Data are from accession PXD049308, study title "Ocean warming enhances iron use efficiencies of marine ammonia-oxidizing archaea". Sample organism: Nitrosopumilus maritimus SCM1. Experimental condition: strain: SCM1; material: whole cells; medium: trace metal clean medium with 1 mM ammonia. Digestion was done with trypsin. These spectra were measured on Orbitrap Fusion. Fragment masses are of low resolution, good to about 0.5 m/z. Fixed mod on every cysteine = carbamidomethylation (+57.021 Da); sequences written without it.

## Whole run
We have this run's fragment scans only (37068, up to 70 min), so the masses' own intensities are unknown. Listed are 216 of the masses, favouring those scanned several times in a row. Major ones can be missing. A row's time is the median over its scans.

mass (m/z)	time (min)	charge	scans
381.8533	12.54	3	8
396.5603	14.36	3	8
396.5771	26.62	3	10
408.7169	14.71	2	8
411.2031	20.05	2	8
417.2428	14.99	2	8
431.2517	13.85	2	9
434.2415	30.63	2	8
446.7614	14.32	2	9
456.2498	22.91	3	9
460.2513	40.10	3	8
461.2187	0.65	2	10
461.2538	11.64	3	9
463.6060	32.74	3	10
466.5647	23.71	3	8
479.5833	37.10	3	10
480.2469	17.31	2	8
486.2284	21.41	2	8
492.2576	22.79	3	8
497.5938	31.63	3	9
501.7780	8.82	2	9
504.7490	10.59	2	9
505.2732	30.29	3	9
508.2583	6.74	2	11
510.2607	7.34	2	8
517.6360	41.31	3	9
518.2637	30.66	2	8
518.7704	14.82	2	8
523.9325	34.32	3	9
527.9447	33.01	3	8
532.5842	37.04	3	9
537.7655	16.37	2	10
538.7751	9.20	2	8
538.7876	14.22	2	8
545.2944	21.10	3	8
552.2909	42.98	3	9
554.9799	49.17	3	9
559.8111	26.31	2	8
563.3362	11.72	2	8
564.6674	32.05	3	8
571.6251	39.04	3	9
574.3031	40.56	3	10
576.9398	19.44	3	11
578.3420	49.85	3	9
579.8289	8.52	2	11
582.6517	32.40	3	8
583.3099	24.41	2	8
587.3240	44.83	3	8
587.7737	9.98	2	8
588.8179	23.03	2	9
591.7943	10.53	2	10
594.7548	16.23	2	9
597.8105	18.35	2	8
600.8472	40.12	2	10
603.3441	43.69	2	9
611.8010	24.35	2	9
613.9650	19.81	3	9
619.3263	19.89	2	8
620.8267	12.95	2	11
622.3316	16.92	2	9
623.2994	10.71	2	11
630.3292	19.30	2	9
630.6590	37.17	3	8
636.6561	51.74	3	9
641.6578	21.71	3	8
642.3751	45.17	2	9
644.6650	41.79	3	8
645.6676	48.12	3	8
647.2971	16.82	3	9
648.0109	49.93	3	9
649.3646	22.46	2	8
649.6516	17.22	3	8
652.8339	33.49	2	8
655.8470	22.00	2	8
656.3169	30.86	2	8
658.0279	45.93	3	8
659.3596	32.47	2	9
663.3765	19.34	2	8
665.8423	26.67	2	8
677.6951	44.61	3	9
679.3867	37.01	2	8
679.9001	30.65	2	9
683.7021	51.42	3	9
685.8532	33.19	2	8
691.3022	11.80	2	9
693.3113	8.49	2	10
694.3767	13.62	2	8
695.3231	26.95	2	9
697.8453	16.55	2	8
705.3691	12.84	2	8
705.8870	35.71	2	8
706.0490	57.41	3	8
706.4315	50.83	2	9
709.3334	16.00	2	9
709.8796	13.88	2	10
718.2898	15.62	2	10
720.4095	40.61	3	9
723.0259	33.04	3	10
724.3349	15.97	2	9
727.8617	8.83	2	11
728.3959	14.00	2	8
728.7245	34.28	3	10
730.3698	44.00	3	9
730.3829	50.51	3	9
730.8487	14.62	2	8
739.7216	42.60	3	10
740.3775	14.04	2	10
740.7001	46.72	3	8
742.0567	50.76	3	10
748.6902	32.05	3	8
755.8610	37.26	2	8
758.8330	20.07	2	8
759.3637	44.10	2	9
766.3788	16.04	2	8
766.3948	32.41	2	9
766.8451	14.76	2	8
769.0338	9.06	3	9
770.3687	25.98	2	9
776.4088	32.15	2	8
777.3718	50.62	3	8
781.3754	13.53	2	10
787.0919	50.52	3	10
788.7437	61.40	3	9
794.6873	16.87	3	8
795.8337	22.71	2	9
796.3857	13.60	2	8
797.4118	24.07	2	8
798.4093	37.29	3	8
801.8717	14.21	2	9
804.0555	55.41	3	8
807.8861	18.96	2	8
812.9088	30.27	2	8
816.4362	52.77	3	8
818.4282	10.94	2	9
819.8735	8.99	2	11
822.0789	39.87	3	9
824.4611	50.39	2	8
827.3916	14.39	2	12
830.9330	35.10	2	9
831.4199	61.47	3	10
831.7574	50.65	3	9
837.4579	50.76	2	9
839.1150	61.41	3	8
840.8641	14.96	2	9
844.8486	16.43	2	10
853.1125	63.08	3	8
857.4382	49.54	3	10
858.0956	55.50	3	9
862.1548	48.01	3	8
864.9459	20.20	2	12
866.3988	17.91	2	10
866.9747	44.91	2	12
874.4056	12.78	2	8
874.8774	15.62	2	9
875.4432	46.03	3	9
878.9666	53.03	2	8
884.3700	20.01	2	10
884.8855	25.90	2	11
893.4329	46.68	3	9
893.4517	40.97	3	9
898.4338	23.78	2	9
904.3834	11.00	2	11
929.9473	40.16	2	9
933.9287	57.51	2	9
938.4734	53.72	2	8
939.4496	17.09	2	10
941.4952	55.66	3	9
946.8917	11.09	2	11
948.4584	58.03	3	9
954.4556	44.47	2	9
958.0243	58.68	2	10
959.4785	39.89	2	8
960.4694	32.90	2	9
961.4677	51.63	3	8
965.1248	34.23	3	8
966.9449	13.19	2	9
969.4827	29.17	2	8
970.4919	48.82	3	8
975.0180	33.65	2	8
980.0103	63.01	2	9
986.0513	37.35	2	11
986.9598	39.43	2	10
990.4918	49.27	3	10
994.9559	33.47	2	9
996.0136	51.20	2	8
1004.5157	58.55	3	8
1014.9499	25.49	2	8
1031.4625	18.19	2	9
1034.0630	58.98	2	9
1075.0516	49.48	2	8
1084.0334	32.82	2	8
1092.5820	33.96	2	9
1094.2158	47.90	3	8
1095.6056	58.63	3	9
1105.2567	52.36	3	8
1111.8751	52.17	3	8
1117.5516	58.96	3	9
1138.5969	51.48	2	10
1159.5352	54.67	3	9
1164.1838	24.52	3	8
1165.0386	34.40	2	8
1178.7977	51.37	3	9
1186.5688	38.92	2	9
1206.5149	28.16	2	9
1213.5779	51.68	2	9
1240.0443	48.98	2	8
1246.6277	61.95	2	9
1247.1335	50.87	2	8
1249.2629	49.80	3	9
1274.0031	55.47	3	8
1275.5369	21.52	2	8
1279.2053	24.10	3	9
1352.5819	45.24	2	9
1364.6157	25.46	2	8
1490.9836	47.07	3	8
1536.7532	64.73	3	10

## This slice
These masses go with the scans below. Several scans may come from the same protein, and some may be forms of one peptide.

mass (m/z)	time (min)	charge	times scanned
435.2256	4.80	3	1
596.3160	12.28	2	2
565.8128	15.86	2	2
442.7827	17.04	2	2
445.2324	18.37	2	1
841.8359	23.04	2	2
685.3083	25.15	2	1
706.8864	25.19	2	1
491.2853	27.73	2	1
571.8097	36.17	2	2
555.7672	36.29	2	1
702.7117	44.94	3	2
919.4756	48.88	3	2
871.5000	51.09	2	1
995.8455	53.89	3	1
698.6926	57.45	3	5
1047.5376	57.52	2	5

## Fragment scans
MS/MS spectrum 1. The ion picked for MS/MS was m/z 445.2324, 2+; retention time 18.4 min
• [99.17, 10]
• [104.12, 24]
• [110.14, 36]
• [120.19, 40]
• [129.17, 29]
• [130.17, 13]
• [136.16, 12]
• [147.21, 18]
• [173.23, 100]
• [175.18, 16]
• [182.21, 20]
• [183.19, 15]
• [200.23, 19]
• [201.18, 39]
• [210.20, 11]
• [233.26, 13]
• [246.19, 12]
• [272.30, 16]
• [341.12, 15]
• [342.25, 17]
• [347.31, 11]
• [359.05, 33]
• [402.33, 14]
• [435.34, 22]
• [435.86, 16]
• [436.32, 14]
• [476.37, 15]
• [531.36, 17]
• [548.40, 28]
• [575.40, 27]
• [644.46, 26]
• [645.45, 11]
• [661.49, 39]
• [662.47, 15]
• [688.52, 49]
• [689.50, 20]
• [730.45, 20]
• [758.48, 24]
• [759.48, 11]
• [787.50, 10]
Peptide call: MNLENLR [99%]
Peak identities: [(175.18, "y1"), (246.19, "b2"), (341.12, "b3-H2O"), (342.25, "b3-NH3"), (359.05, "b3"), (402.33, "y3"), (531.36, "y4"), (644.46, "y5"), (645.45, "y5 isotope"), (758.48, "y6"), (759.48, "y6 isotope")]

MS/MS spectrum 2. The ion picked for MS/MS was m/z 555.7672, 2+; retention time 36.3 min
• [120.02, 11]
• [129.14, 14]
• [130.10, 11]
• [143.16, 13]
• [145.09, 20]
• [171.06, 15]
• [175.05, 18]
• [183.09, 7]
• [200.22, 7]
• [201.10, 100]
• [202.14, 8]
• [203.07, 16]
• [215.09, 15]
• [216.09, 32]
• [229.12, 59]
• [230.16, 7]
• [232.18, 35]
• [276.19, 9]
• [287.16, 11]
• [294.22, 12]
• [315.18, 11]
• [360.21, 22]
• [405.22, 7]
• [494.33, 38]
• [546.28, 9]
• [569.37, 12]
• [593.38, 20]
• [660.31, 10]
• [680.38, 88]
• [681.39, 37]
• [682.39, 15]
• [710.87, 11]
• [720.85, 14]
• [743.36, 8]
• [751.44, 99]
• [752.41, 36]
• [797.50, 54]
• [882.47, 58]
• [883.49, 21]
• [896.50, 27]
Peptide call: DLMASVFDGR [99%]
Peak identities: [(120.02, "immonium F"), (175.05, "y1"), (201.10, "a2"), (215.09, "y2-NH3"), (229.12, "b2"), (232.18, "y2"), (360.21, "b3"), (494.33, "y4"), (593.38, "y5"), (680.38, "y6"), (681.39, "y6 isotope"), (751.44, "y7"), (752.41, "y7 isotope"), (882.47, "y8"), (883.49, "y8 isotope")]

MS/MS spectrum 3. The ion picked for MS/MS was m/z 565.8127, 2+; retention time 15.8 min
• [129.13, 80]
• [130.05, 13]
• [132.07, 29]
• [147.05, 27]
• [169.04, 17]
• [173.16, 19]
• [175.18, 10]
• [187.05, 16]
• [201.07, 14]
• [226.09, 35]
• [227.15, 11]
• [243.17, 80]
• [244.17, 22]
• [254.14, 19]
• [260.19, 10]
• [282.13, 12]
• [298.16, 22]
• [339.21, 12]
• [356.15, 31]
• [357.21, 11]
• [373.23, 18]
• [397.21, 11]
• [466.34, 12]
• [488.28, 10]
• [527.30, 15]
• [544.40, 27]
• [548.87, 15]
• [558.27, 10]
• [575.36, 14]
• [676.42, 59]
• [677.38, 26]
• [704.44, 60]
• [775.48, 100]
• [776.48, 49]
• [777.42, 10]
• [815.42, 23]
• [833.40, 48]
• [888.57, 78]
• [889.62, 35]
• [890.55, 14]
Peptide call: NQIVTSALER [99%]
Peak identities: [(175.18, "y1"), (226.09, "b2-NH3"), (243.17, "b2"), (339.21, "b3-NH3"), (356.15, "b3"), (357.21, "b3 isotope"), (488.28, "y4"), (575.36, "y5"), (676.42, "y6"), (677.38, "y6 isotope"), (775.48, "y7"), (776.48, "y7 isotope"), (888.57, "y8"), (889.62, "y8 isotope")]

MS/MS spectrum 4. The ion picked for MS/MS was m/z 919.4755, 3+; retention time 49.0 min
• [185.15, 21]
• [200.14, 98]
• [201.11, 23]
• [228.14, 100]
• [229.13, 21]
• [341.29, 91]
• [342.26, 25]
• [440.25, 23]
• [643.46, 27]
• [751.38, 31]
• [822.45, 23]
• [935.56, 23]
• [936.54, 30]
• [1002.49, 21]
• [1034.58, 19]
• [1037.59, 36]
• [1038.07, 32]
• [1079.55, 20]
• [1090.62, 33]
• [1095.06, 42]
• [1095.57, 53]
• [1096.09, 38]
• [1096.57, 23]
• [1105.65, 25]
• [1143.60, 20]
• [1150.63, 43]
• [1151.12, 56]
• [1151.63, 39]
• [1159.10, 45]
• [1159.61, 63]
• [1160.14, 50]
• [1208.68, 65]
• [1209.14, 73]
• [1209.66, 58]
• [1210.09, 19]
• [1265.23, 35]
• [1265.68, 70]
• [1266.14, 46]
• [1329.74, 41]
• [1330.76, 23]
Peptide call: NILVQDAMNDTIVSHAVEYGQILGR [99%]
Peak identities: [(200.14, "a2"), (228.14, "b2"), (341.29, "b3"), (440.25, "b4"), (643.46, "y6"), (935.56, "y8"), (936.54, "y17(2+)"), (1002.49, "y18(2+)"), (1034.58, "y9"), (1037.59, "y19(2+)"), (1095.06, "y20(2+)"), (1105.65, "y10"), (1159.10, "y21(2+)"), (1208.68, "y22(2+)"), (1265.23, "y23(2+)"), (1329.74, "y12"), (1330.76, "y12 isotope")]

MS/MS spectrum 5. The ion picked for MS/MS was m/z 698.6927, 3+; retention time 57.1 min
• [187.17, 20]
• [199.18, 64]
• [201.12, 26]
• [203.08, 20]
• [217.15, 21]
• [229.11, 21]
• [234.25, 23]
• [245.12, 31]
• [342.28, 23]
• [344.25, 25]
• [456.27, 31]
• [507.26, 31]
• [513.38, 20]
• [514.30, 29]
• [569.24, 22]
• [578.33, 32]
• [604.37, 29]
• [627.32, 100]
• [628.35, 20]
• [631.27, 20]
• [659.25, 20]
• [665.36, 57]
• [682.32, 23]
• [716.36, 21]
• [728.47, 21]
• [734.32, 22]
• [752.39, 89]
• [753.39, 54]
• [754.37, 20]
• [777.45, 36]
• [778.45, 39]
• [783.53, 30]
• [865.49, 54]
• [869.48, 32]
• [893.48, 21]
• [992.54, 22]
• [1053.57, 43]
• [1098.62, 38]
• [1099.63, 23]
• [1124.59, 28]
Peptide call: IGDPMIPFVAGMLSSASSVSK [99%]
Peak identities: [(217.15, "y2-NH3"), (234.25, "y2"), (507.26, "y5"), (514.30, "b5"), (578.33, "y6"), (627.32, "b6"), (628.35, "b6 isotope"), (665.36, "y7"), (734.32, "y15(2+) or y8-H2O"), (752.39, "y8"), (753.39, "y8 isotope"), (865.49, "y9"), (1053.57, "y11"), (1098.62, "b11"), (1099.63, "b11 isotope"), (1124.59, "y12")]

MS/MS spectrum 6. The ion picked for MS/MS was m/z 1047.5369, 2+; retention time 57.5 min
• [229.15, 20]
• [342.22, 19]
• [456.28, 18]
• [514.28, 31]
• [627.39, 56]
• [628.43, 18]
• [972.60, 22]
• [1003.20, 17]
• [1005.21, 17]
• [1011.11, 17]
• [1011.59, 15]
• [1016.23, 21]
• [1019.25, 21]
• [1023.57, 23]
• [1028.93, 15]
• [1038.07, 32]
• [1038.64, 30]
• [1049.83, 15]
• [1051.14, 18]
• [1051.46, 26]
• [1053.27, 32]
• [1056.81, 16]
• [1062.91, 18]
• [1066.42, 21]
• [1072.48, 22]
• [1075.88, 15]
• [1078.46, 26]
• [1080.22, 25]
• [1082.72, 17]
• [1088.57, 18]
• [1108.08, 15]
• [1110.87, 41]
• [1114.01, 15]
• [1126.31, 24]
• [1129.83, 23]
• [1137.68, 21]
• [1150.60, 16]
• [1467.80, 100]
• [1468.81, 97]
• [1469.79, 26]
Same neutral mass as scan 5, in a different charge state and at about the same time. Recurring here: scan 5's b5, b6 and y11.
Peptide call: IGDPMIPFVAGMLSSASSVSK [60%]
Peak identities: [(514.28, "b5"), (627.39, "b6"), (628.43, "b6 isotope"), (1023.57, "b10-H2O"), (1038.07, "precursor-H2O(2+)"), (1053.27, "y11"), (1467.80, "y15"), (1468.81, "y15 isotope")]

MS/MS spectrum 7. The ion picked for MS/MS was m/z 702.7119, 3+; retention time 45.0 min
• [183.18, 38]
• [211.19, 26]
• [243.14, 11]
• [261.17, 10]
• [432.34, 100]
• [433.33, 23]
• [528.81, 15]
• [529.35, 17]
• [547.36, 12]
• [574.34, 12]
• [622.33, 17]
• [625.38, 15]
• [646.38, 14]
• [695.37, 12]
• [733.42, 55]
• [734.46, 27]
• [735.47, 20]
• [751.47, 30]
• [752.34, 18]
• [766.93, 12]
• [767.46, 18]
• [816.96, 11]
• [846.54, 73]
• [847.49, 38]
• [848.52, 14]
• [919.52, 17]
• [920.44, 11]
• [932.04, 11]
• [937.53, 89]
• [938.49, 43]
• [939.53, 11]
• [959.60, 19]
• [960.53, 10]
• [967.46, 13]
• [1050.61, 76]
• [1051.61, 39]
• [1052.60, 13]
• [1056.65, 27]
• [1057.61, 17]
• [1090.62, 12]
Peptide call: ELIHEISDIPILSVDPGMK [99%]
Peak identities: [(243.14, "b2"), (261.17, "y2-NH3"), (432.34, "y4"), (433.33, "y4 isotope"), (528.81, "y10(2+)"), (547.36, "y5"), (574.34, "b10(2+)"), (622.33, "b5 or y17(3+)"), (646.38, "y6"), (733.42, "y7"), (734.46, "y7 isotope"), (846.54, "y8"), (847.49, "y8 isotope"), (919.52, "b8-H2O"), (920.44, "b8-H2O isotope"), (937.53, "b8"), (938.49, "b8 isotope"), (959.60, "y9"), (960.53, "y9 isotope"), (1050.61, "b9"), (1051.61, "b9 isotope"), (1056.65, "y10"), (1057.61, "y10 isotope")]

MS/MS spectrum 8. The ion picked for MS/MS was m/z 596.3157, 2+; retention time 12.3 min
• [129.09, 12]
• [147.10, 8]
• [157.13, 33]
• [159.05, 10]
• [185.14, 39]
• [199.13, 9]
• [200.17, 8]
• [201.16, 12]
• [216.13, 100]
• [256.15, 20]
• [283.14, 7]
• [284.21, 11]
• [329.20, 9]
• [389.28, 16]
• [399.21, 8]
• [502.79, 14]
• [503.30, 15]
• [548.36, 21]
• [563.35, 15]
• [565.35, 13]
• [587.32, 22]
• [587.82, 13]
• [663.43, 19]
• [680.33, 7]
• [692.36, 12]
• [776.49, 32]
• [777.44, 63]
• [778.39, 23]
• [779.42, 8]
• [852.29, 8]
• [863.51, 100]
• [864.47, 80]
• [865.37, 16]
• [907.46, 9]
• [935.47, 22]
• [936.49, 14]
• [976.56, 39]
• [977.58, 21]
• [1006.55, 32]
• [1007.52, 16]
Peptide call: TNISLDSNTVK [99%]
Peak identities: [(129.09, "y1-H2O"), (147.10, "y1"), (199.13, "b2-NH3"), (216.13, "b2"), (329.20, "b3"), (399.21, "b4-NH3"), (548.36, "y5"), (587.32, "precursor-H2O(2+)"), (663.43, "y6"), (776.49, "y7"), (863.51, "y8"), (976.56, "y9"), (977.58, "y9 isotope")]

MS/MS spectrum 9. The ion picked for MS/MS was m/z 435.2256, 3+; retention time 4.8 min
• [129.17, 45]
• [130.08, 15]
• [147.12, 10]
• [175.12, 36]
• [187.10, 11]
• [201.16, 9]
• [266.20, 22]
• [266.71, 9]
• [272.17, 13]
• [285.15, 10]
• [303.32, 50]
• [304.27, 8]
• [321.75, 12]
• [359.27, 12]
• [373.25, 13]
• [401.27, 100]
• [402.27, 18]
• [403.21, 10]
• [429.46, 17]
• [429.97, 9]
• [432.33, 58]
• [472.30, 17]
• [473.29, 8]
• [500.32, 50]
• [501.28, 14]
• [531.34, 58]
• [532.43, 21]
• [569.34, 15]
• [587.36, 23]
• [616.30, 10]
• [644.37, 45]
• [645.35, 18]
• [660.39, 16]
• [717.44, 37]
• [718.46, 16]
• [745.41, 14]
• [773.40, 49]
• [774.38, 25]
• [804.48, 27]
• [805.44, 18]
Peptide call: RDEVSGEVEKR [99%]
Peak identities: [(129.17, "a1"), (175.12, "y1"), (201.16, "b3(2+)"), (266.20, "y4(2+)"), (272.17, "b2"), (303.32, "y2"), (321.75, "y5-H2O(2+)"), (359.27, "y6(2+)"), (373.25, "a3"), (401.27, "b3"), (402.27, "b3 isotope"), (429.46, "precursor-H2O(3+)"), (432.33, "y3"), (472.30, "a4"), (500.32, "b4"), (531.34, "y4"), (532.43, "y4 isotope"), (569.34, "b5-H2O"), (587.36, "b5"), (644.37, "b6"), (645.35, "b6 isotope"), (660.39, "y5"), (717.44, "y6"), (718.46, "y6 isotope"), (773.40, "b7"), (774.38, "b7 isotope"), (804.48, "y7")]

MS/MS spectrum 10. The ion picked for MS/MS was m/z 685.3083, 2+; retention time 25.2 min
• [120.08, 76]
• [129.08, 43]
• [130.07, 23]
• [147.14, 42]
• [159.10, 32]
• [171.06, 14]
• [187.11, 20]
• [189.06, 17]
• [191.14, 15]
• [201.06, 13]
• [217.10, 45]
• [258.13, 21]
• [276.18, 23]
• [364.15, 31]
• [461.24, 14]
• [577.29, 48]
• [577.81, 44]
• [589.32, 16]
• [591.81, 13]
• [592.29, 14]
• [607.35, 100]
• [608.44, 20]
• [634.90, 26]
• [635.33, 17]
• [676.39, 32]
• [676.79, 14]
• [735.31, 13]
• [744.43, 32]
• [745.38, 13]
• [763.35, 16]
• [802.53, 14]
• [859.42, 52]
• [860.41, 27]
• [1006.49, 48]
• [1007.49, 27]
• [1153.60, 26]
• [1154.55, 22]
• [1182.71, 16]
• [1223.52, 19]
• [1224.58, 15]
Peptide call: TDFFDHPSFEK [99%]
Peak identities: [(120.08, "immonium F"), (129.08, "y1-H2O"), (147.14, "y1"), (189.06, "a2"), (217.10, "b2"), (258.13, "y2-H2O"), (276.18, "y2"), (364.15, "b3"), (577.29, "y9(2+)"), (589.32, "y5-H2O"), (607.35, "y5"), (608.44, "y5 isotope"), (634.90, "y10(2+)"), (676.39, "precursor-H2O(2+)"), (735.31, "a6"), (744.43, "y6"), (745.38, "y6 isotope"), (763.35, "b6"), (859.42, "y7"), (860.41, "b7"), (1006.49, "y8"), (1007.49, "y8 isotope"), (1153.60, "y9"), (1154.55, "y9 isotope"), (1223.52, "b10"), (1224.58, "b10 isotope")]

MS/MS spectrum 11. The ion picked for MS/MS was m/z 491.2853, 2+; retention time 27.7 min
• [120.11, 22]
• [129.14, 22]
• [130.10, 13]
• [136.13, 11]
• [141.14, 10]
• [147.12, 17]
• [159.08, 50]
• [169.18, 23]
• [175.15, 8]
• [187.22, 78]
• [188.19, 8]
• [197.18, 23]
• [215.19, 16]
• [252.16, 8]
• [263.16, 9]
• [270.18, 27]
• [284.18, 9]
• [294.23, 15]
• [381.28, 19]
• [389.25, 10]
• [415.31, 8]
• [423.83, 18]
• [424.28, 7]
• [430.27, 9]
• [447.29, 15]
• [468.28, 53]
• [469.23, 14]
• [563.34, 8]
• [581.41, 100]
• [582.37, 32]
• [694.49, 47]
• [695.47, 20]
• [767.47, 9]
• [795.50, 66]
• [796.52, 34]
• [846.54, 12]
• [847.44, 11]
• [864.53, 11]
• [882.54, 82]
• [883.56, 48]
Peptide call: VSTILSSFK [99%]
Peak identities: [(120.11, "immonium F"), (129.14, "y1-H2O"), (147.12, "y1"), (159.08, "a2"), (169.18, "b2-H2O"), (187.22, "b2"), (270.18, "b3-H2O"), (294.23, "y2"), (381.28, "y3"), (468.28, "y4"), (469.23, "y4 isotope"), (563.34, "y5-H2O"), (581.41, "y5"), (582.37, "y5 isotope"), (694.49, "y6"), (695.47, "y6 isotope"), (795.50, "y7"), (796.52, "y7 isotope"), (864.53, "y8-H2O"), (882.54, "y8"), (883.56, "y8 isotope")]

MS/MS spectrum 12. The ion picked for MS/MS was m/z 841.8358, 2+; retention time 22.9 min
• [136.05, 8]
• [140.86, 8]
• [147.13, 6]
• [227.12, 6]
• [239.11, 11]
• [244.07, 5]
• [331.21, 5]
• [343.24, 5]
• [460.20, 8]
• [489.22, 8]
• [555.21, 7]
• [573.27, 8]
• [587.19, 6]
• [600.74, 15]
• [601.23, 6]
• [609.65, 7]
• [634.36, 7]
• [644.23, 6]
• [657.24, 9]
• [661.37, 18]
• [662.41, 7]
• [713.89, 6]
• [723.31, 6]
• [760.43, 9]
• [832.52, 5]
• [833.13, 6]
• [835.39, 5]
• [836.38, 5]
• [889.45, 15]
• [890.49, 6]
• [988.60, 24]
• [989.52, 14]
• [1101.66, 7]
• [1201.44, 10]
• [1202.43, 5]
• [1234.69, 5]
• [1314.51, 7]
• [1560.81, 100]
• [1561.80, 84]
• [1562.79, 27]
Peptide call: QDVCECEHCLIYG [90%]
Peak identities: [(136.05, "immonium Y"), (227.12, "b2-NH3"), (239.11, "y2"), (244.07, "b2"), (343.24, "b3"), (600.74, "b9-H2O(2+)"), (657.24, "b10-H2O(2+)"), (1201.44, "b9-NH3"), (1202.43, "b9-NH3 isotope"), (1314.51, "b10-NH3")]

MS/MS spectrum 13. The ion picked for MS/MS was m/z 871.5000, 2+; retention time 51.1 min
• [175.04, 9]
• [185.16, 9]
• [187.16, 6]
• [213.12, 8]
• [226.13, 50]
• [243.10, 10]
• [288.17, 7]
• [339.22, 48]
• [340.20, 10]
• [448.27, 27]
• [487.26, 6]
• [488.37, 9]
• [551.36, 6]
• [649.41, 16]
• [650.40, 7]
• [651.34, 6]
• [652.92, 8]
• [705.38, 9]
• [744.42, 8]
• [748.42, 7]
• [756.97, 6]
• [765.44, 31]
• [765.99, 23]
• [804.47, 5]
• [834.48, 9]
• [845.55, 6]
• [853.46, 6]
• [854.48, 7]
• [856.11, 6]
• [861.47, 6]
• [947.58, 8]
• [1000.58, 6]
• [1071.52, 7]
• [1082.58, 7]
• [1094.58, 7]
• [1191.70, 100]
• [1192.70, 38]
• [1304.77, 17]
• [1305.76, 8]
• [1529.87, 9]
Peptide call: IVPQLPFIESGLPFGK [99%]
Peak identities: [(185.16, "a2"), (187.16, "y2-NH3"), (213.12, "b2"), (448.27, "y4"), (551.36, "b5"), (652.92, "y12(2+)"), (705.38, "y7"), (765.44, "y14(2+)"), (834.48, "y8"), (947.58, "y9"), (1094.58, "y10"), (1191.70, "y11"), (1192.70, "y11 isotope"), (1304.77, "y12"), (1305.76, "y12 isotope"), (1529.87, "y14")]

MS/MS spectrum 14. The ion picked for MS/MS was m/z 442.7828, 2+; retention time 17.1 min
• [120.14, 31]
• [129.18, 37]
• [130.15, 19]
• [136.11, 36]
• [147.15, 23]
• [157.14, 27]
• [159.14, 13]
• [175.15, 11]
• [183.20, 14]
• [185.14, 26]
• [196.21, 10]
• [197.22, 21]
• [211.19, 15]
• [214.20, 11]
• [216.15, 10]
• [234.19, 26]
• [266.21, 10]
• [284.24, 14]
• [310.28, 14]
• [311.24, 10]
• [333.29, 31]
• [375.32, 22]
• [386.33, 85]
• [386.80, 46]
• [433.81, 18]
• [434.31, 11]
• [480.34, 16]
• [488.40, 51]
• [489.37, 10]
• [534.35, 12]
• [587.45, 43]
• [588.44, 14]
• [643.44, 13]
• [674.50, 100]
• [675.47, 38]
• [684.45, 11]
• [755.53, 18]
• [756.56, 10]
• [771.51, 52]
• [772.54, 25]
Peptide call: IPSVIVTR [99%]
Peak identities: [(157.14, "y1-H2O"), (175.15, "y1"), (183.20, "a2"), (211.19, "b2"), (375.32, "y3"), (386.33, "y7(2+)"), (433.81, "precursor-H2O(2+)"), (488.40, "y4"), (489.37, "y4 isotope"), (587.45, "y5"), (588.44, "y5 isotope"), (674.50, "y6"), (675.47, "y6 isotope"), (771.51, "y7"), (772.54, "y7 isotope")]

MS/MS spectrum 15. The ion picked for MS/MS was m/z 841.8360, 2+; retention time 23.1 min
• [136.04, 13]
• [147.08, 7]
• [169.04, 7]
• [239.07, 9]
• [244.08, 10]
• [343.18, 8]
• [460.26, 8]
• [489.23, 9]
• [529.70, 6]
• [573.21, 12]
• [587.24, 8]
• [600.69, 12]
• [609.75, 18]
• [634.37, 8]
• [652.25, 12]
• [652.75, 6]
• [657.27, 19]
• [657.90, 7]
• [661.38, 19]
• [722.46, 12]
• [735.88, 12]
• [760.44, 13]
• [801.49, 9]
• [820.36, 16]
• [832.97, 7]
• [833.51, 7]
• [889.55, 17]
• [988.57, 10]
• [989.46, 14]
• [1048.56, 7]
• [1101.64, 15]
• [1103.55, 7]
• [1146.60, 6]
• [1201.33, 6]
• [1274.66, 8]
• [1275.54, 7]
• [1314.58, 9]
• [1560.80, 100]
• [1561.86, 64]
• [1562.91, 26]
The same precursor as scan 12 and at about the same time. The peaks in common include that scan's b2, b3 and y2.
Peptide call: QDVCECEHCLIYG [90%]
Peak identities: [(136.04, "immonium Y"), (239.07, "y2"), (244.08, "b2"), (343.18, "b3"), (529.70, "b8(2+)"), (609.75, "b9(2+)"), (832.97, "precursor-H2O(2+)"), (1201.33, "b9-NH3"), (1314.58, "b10-NH3")]

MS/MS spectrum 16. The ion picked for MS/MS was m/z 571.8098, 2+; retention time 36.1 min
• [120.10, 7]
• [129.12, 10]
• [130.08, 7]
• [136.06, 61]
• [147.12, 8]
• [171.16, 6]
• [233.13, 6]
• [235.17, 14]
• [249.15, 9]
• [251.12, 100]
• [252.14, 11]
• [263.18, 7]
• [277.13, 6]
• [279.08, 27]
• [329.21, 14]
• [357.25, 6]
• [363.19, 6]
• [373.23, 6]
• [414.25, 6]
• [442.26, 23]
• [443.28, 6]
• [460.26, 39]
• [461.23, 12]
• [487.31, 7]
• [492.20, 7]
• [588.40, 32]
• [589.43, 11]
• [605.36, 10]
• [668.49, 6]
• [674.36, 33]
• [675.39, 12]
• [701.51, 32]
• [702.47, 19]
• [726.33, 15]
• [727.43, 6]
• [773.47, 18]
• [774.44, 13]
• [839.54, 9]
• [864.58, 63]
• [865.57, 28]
Peptide call: DYYITNLIK [99%]
Peak identities: [(129.12, "y1-H2O"), (136.06, "immonium Y"), (147.12, "y1"), (251.12, "a2"), (279.08, "b2"), (373.23, "y3"), (414.25, "a3"), (442.26, "b3"), (443.28, "b3 isotope"), (487.31, "y4"), (588.40, "y5"), (589.43, "y5 isotope"), (701.51, "y6"), (702.47, "y6 isotope"), (864.58, "y7"), (865.57, "y7 isotope")]

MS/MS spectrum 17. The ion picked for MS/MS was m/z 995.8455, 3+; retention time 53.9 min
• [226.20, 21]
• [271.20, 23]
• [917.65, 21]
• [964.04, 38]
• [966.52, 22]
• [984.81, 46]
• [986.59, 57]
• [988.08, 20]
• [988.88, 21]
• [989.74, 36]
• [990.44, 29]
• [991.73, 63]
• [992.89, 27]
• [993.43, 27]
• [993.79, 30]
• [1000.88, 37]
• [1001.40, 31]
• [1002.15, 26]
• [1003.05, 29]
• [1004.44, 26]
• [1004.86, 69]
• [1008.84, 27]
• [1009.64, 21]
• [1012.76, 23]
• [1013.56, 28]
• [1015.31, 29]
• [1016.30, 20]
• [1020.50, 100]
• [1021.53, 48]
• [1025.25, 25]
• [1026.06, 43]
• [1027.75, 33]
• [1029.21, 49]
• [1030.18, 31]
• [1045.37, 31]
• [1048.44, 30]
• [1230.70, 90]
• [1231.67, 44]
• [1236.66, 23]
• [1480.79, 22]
Peptide call: AAQVADPENLINPQFFPIPASPYTAWK [60%]
Peak identities: [(271.20, "b3"), (988.88, "y17(2+)"), (1020.50, "y9"), (1021.53, "y9 isotope"), (1045.37, "y18(2+)"), (1230.70, "y11"), (1231.67, "y11 isotope"), (1236.66, "b12")]

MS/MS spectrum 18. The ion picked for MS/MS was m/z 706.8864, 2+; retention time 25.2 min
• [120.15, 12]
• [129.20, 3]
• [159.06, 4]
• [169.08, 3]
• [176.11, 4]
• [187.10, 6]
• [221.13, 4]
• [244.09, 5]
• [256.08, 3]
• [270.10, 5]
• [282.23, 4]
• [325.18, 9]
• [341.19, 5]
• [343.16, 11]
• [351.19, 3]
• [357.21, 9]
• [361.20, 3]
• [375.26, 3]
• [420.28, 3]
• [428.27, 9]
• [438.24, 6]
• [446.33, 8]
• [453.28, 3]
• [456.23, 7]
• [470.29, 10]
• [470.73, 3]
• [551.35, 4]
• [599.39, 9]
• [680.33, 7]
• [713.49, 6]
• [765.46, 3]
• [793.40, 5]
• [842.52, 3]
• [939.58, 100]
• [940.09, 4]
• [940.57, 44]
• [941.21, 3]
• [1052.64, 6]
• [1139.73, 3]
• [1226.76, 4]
Peptide call: VSSSIPENPIELK [99%]
Peak identities: [(129.20, "y1-H2O"), (159.06, "a2"), (169.08, "b2-H2O"), (187.10, "b2"), (256.08, "b3-H2O"), (343.16, "b4-H2O"), (357.21, "y6(2+)"), (361.20, "b4"), (446.33, "a5"), (456.23, "b5-H2O"), (470.29, "y8(2+)"), (599.39, "y5"), (713.49, "y6"), (842.52, "y7"), (939.58, "y8"), (1052.64, "y9"), (1139.73, "y10"), (1226.76, "y11")]

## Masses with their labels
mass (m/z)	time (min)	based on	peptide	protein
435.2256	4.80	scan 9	RDEVSGEVEKR	AAA family ATPase, CDC48 subfamily (A9A502)
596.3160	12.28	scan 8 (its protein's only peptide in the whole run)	TNISLDSNTVK	Uncharacterized protein (A9A216) (rests on one peptide)
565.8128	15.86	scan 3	NQIVTSALER	UPF0284 protein Nmar_0322 (A9A434)
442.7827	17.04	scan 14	IPSVIVTR	bioD
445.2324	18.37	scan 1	MNLENLR	ERCC4 domain protein (A9A5D4)
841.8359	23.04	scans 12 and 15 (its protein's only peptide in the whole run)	QDVCECEHCLIYG	Uncharacterized protein (A9A257) (rests on one peptide)
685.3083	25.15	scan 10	TDFFDHPSFEK	Short-chain dehydrogenase/reductase SDR (A9A535)
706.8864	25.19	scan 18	VSSSIPENPIELK	UPF0284 protein Nmar_0322 (A9A434)
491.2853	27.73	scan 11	VSTILSSFK	bioD
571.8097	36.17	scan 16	DYYITNLIK	bioD
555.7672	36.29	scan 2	DLMASVFDGR	ERCC4 domain protein (A9A5D4)
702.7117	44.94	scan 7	ELIHEISDIPILSVDPGMK	UPF0284 protein Nmar_0322 (A9A434)
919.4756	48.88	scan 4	NILVQDAMNDTIVSHAVEYGQILGR	UPF0284 protein Nmar_0322 (A9A434)
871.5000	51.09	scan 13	IVPQLPFIESGLPFGK	UPF0284 protein Nmar_0322 (A9A434)
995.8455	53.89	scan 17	AAQVADPENLINPQFFPIPASPYTAWK (uncertain)	bioD, if the peptide is right
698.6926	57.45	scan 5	IGDPMIPFVAGMLSSASSVSK	UPF0284 protein Nmar_0322 (A9A434)
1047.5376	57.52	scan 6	IGDPMIPFVAGMLSSASSVSK (uncertain)	UPF0284 protein Nmar_0322 (A9A434), if the peptide is right

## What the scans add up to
- Scans 1 and 2: 2 peptides of ERCC4 domain protein (Nmar_0437, A9A5D4). These scans cover residues 1-7 and 55-64 of its 228 residues.
- Scans 3, 4, 5, 7, 13 and 18: 6 peptides of UPF0284 protein Nmar_0322 (Nmar_0322, A9A434). These scans cover residues 109-149, 184-206, 219-239 and 283-301 of its 353 residues. Scan 6 may belong here too.
- Scans 11, 14 and 16: 3 peptides of ATP-dependent dethiobiotin synthetase BioD (bioD, A9A5K8). These scans cover residues 94-102, 126-134 and 138-145 of its 228 residues. Scan 17 may belong here too.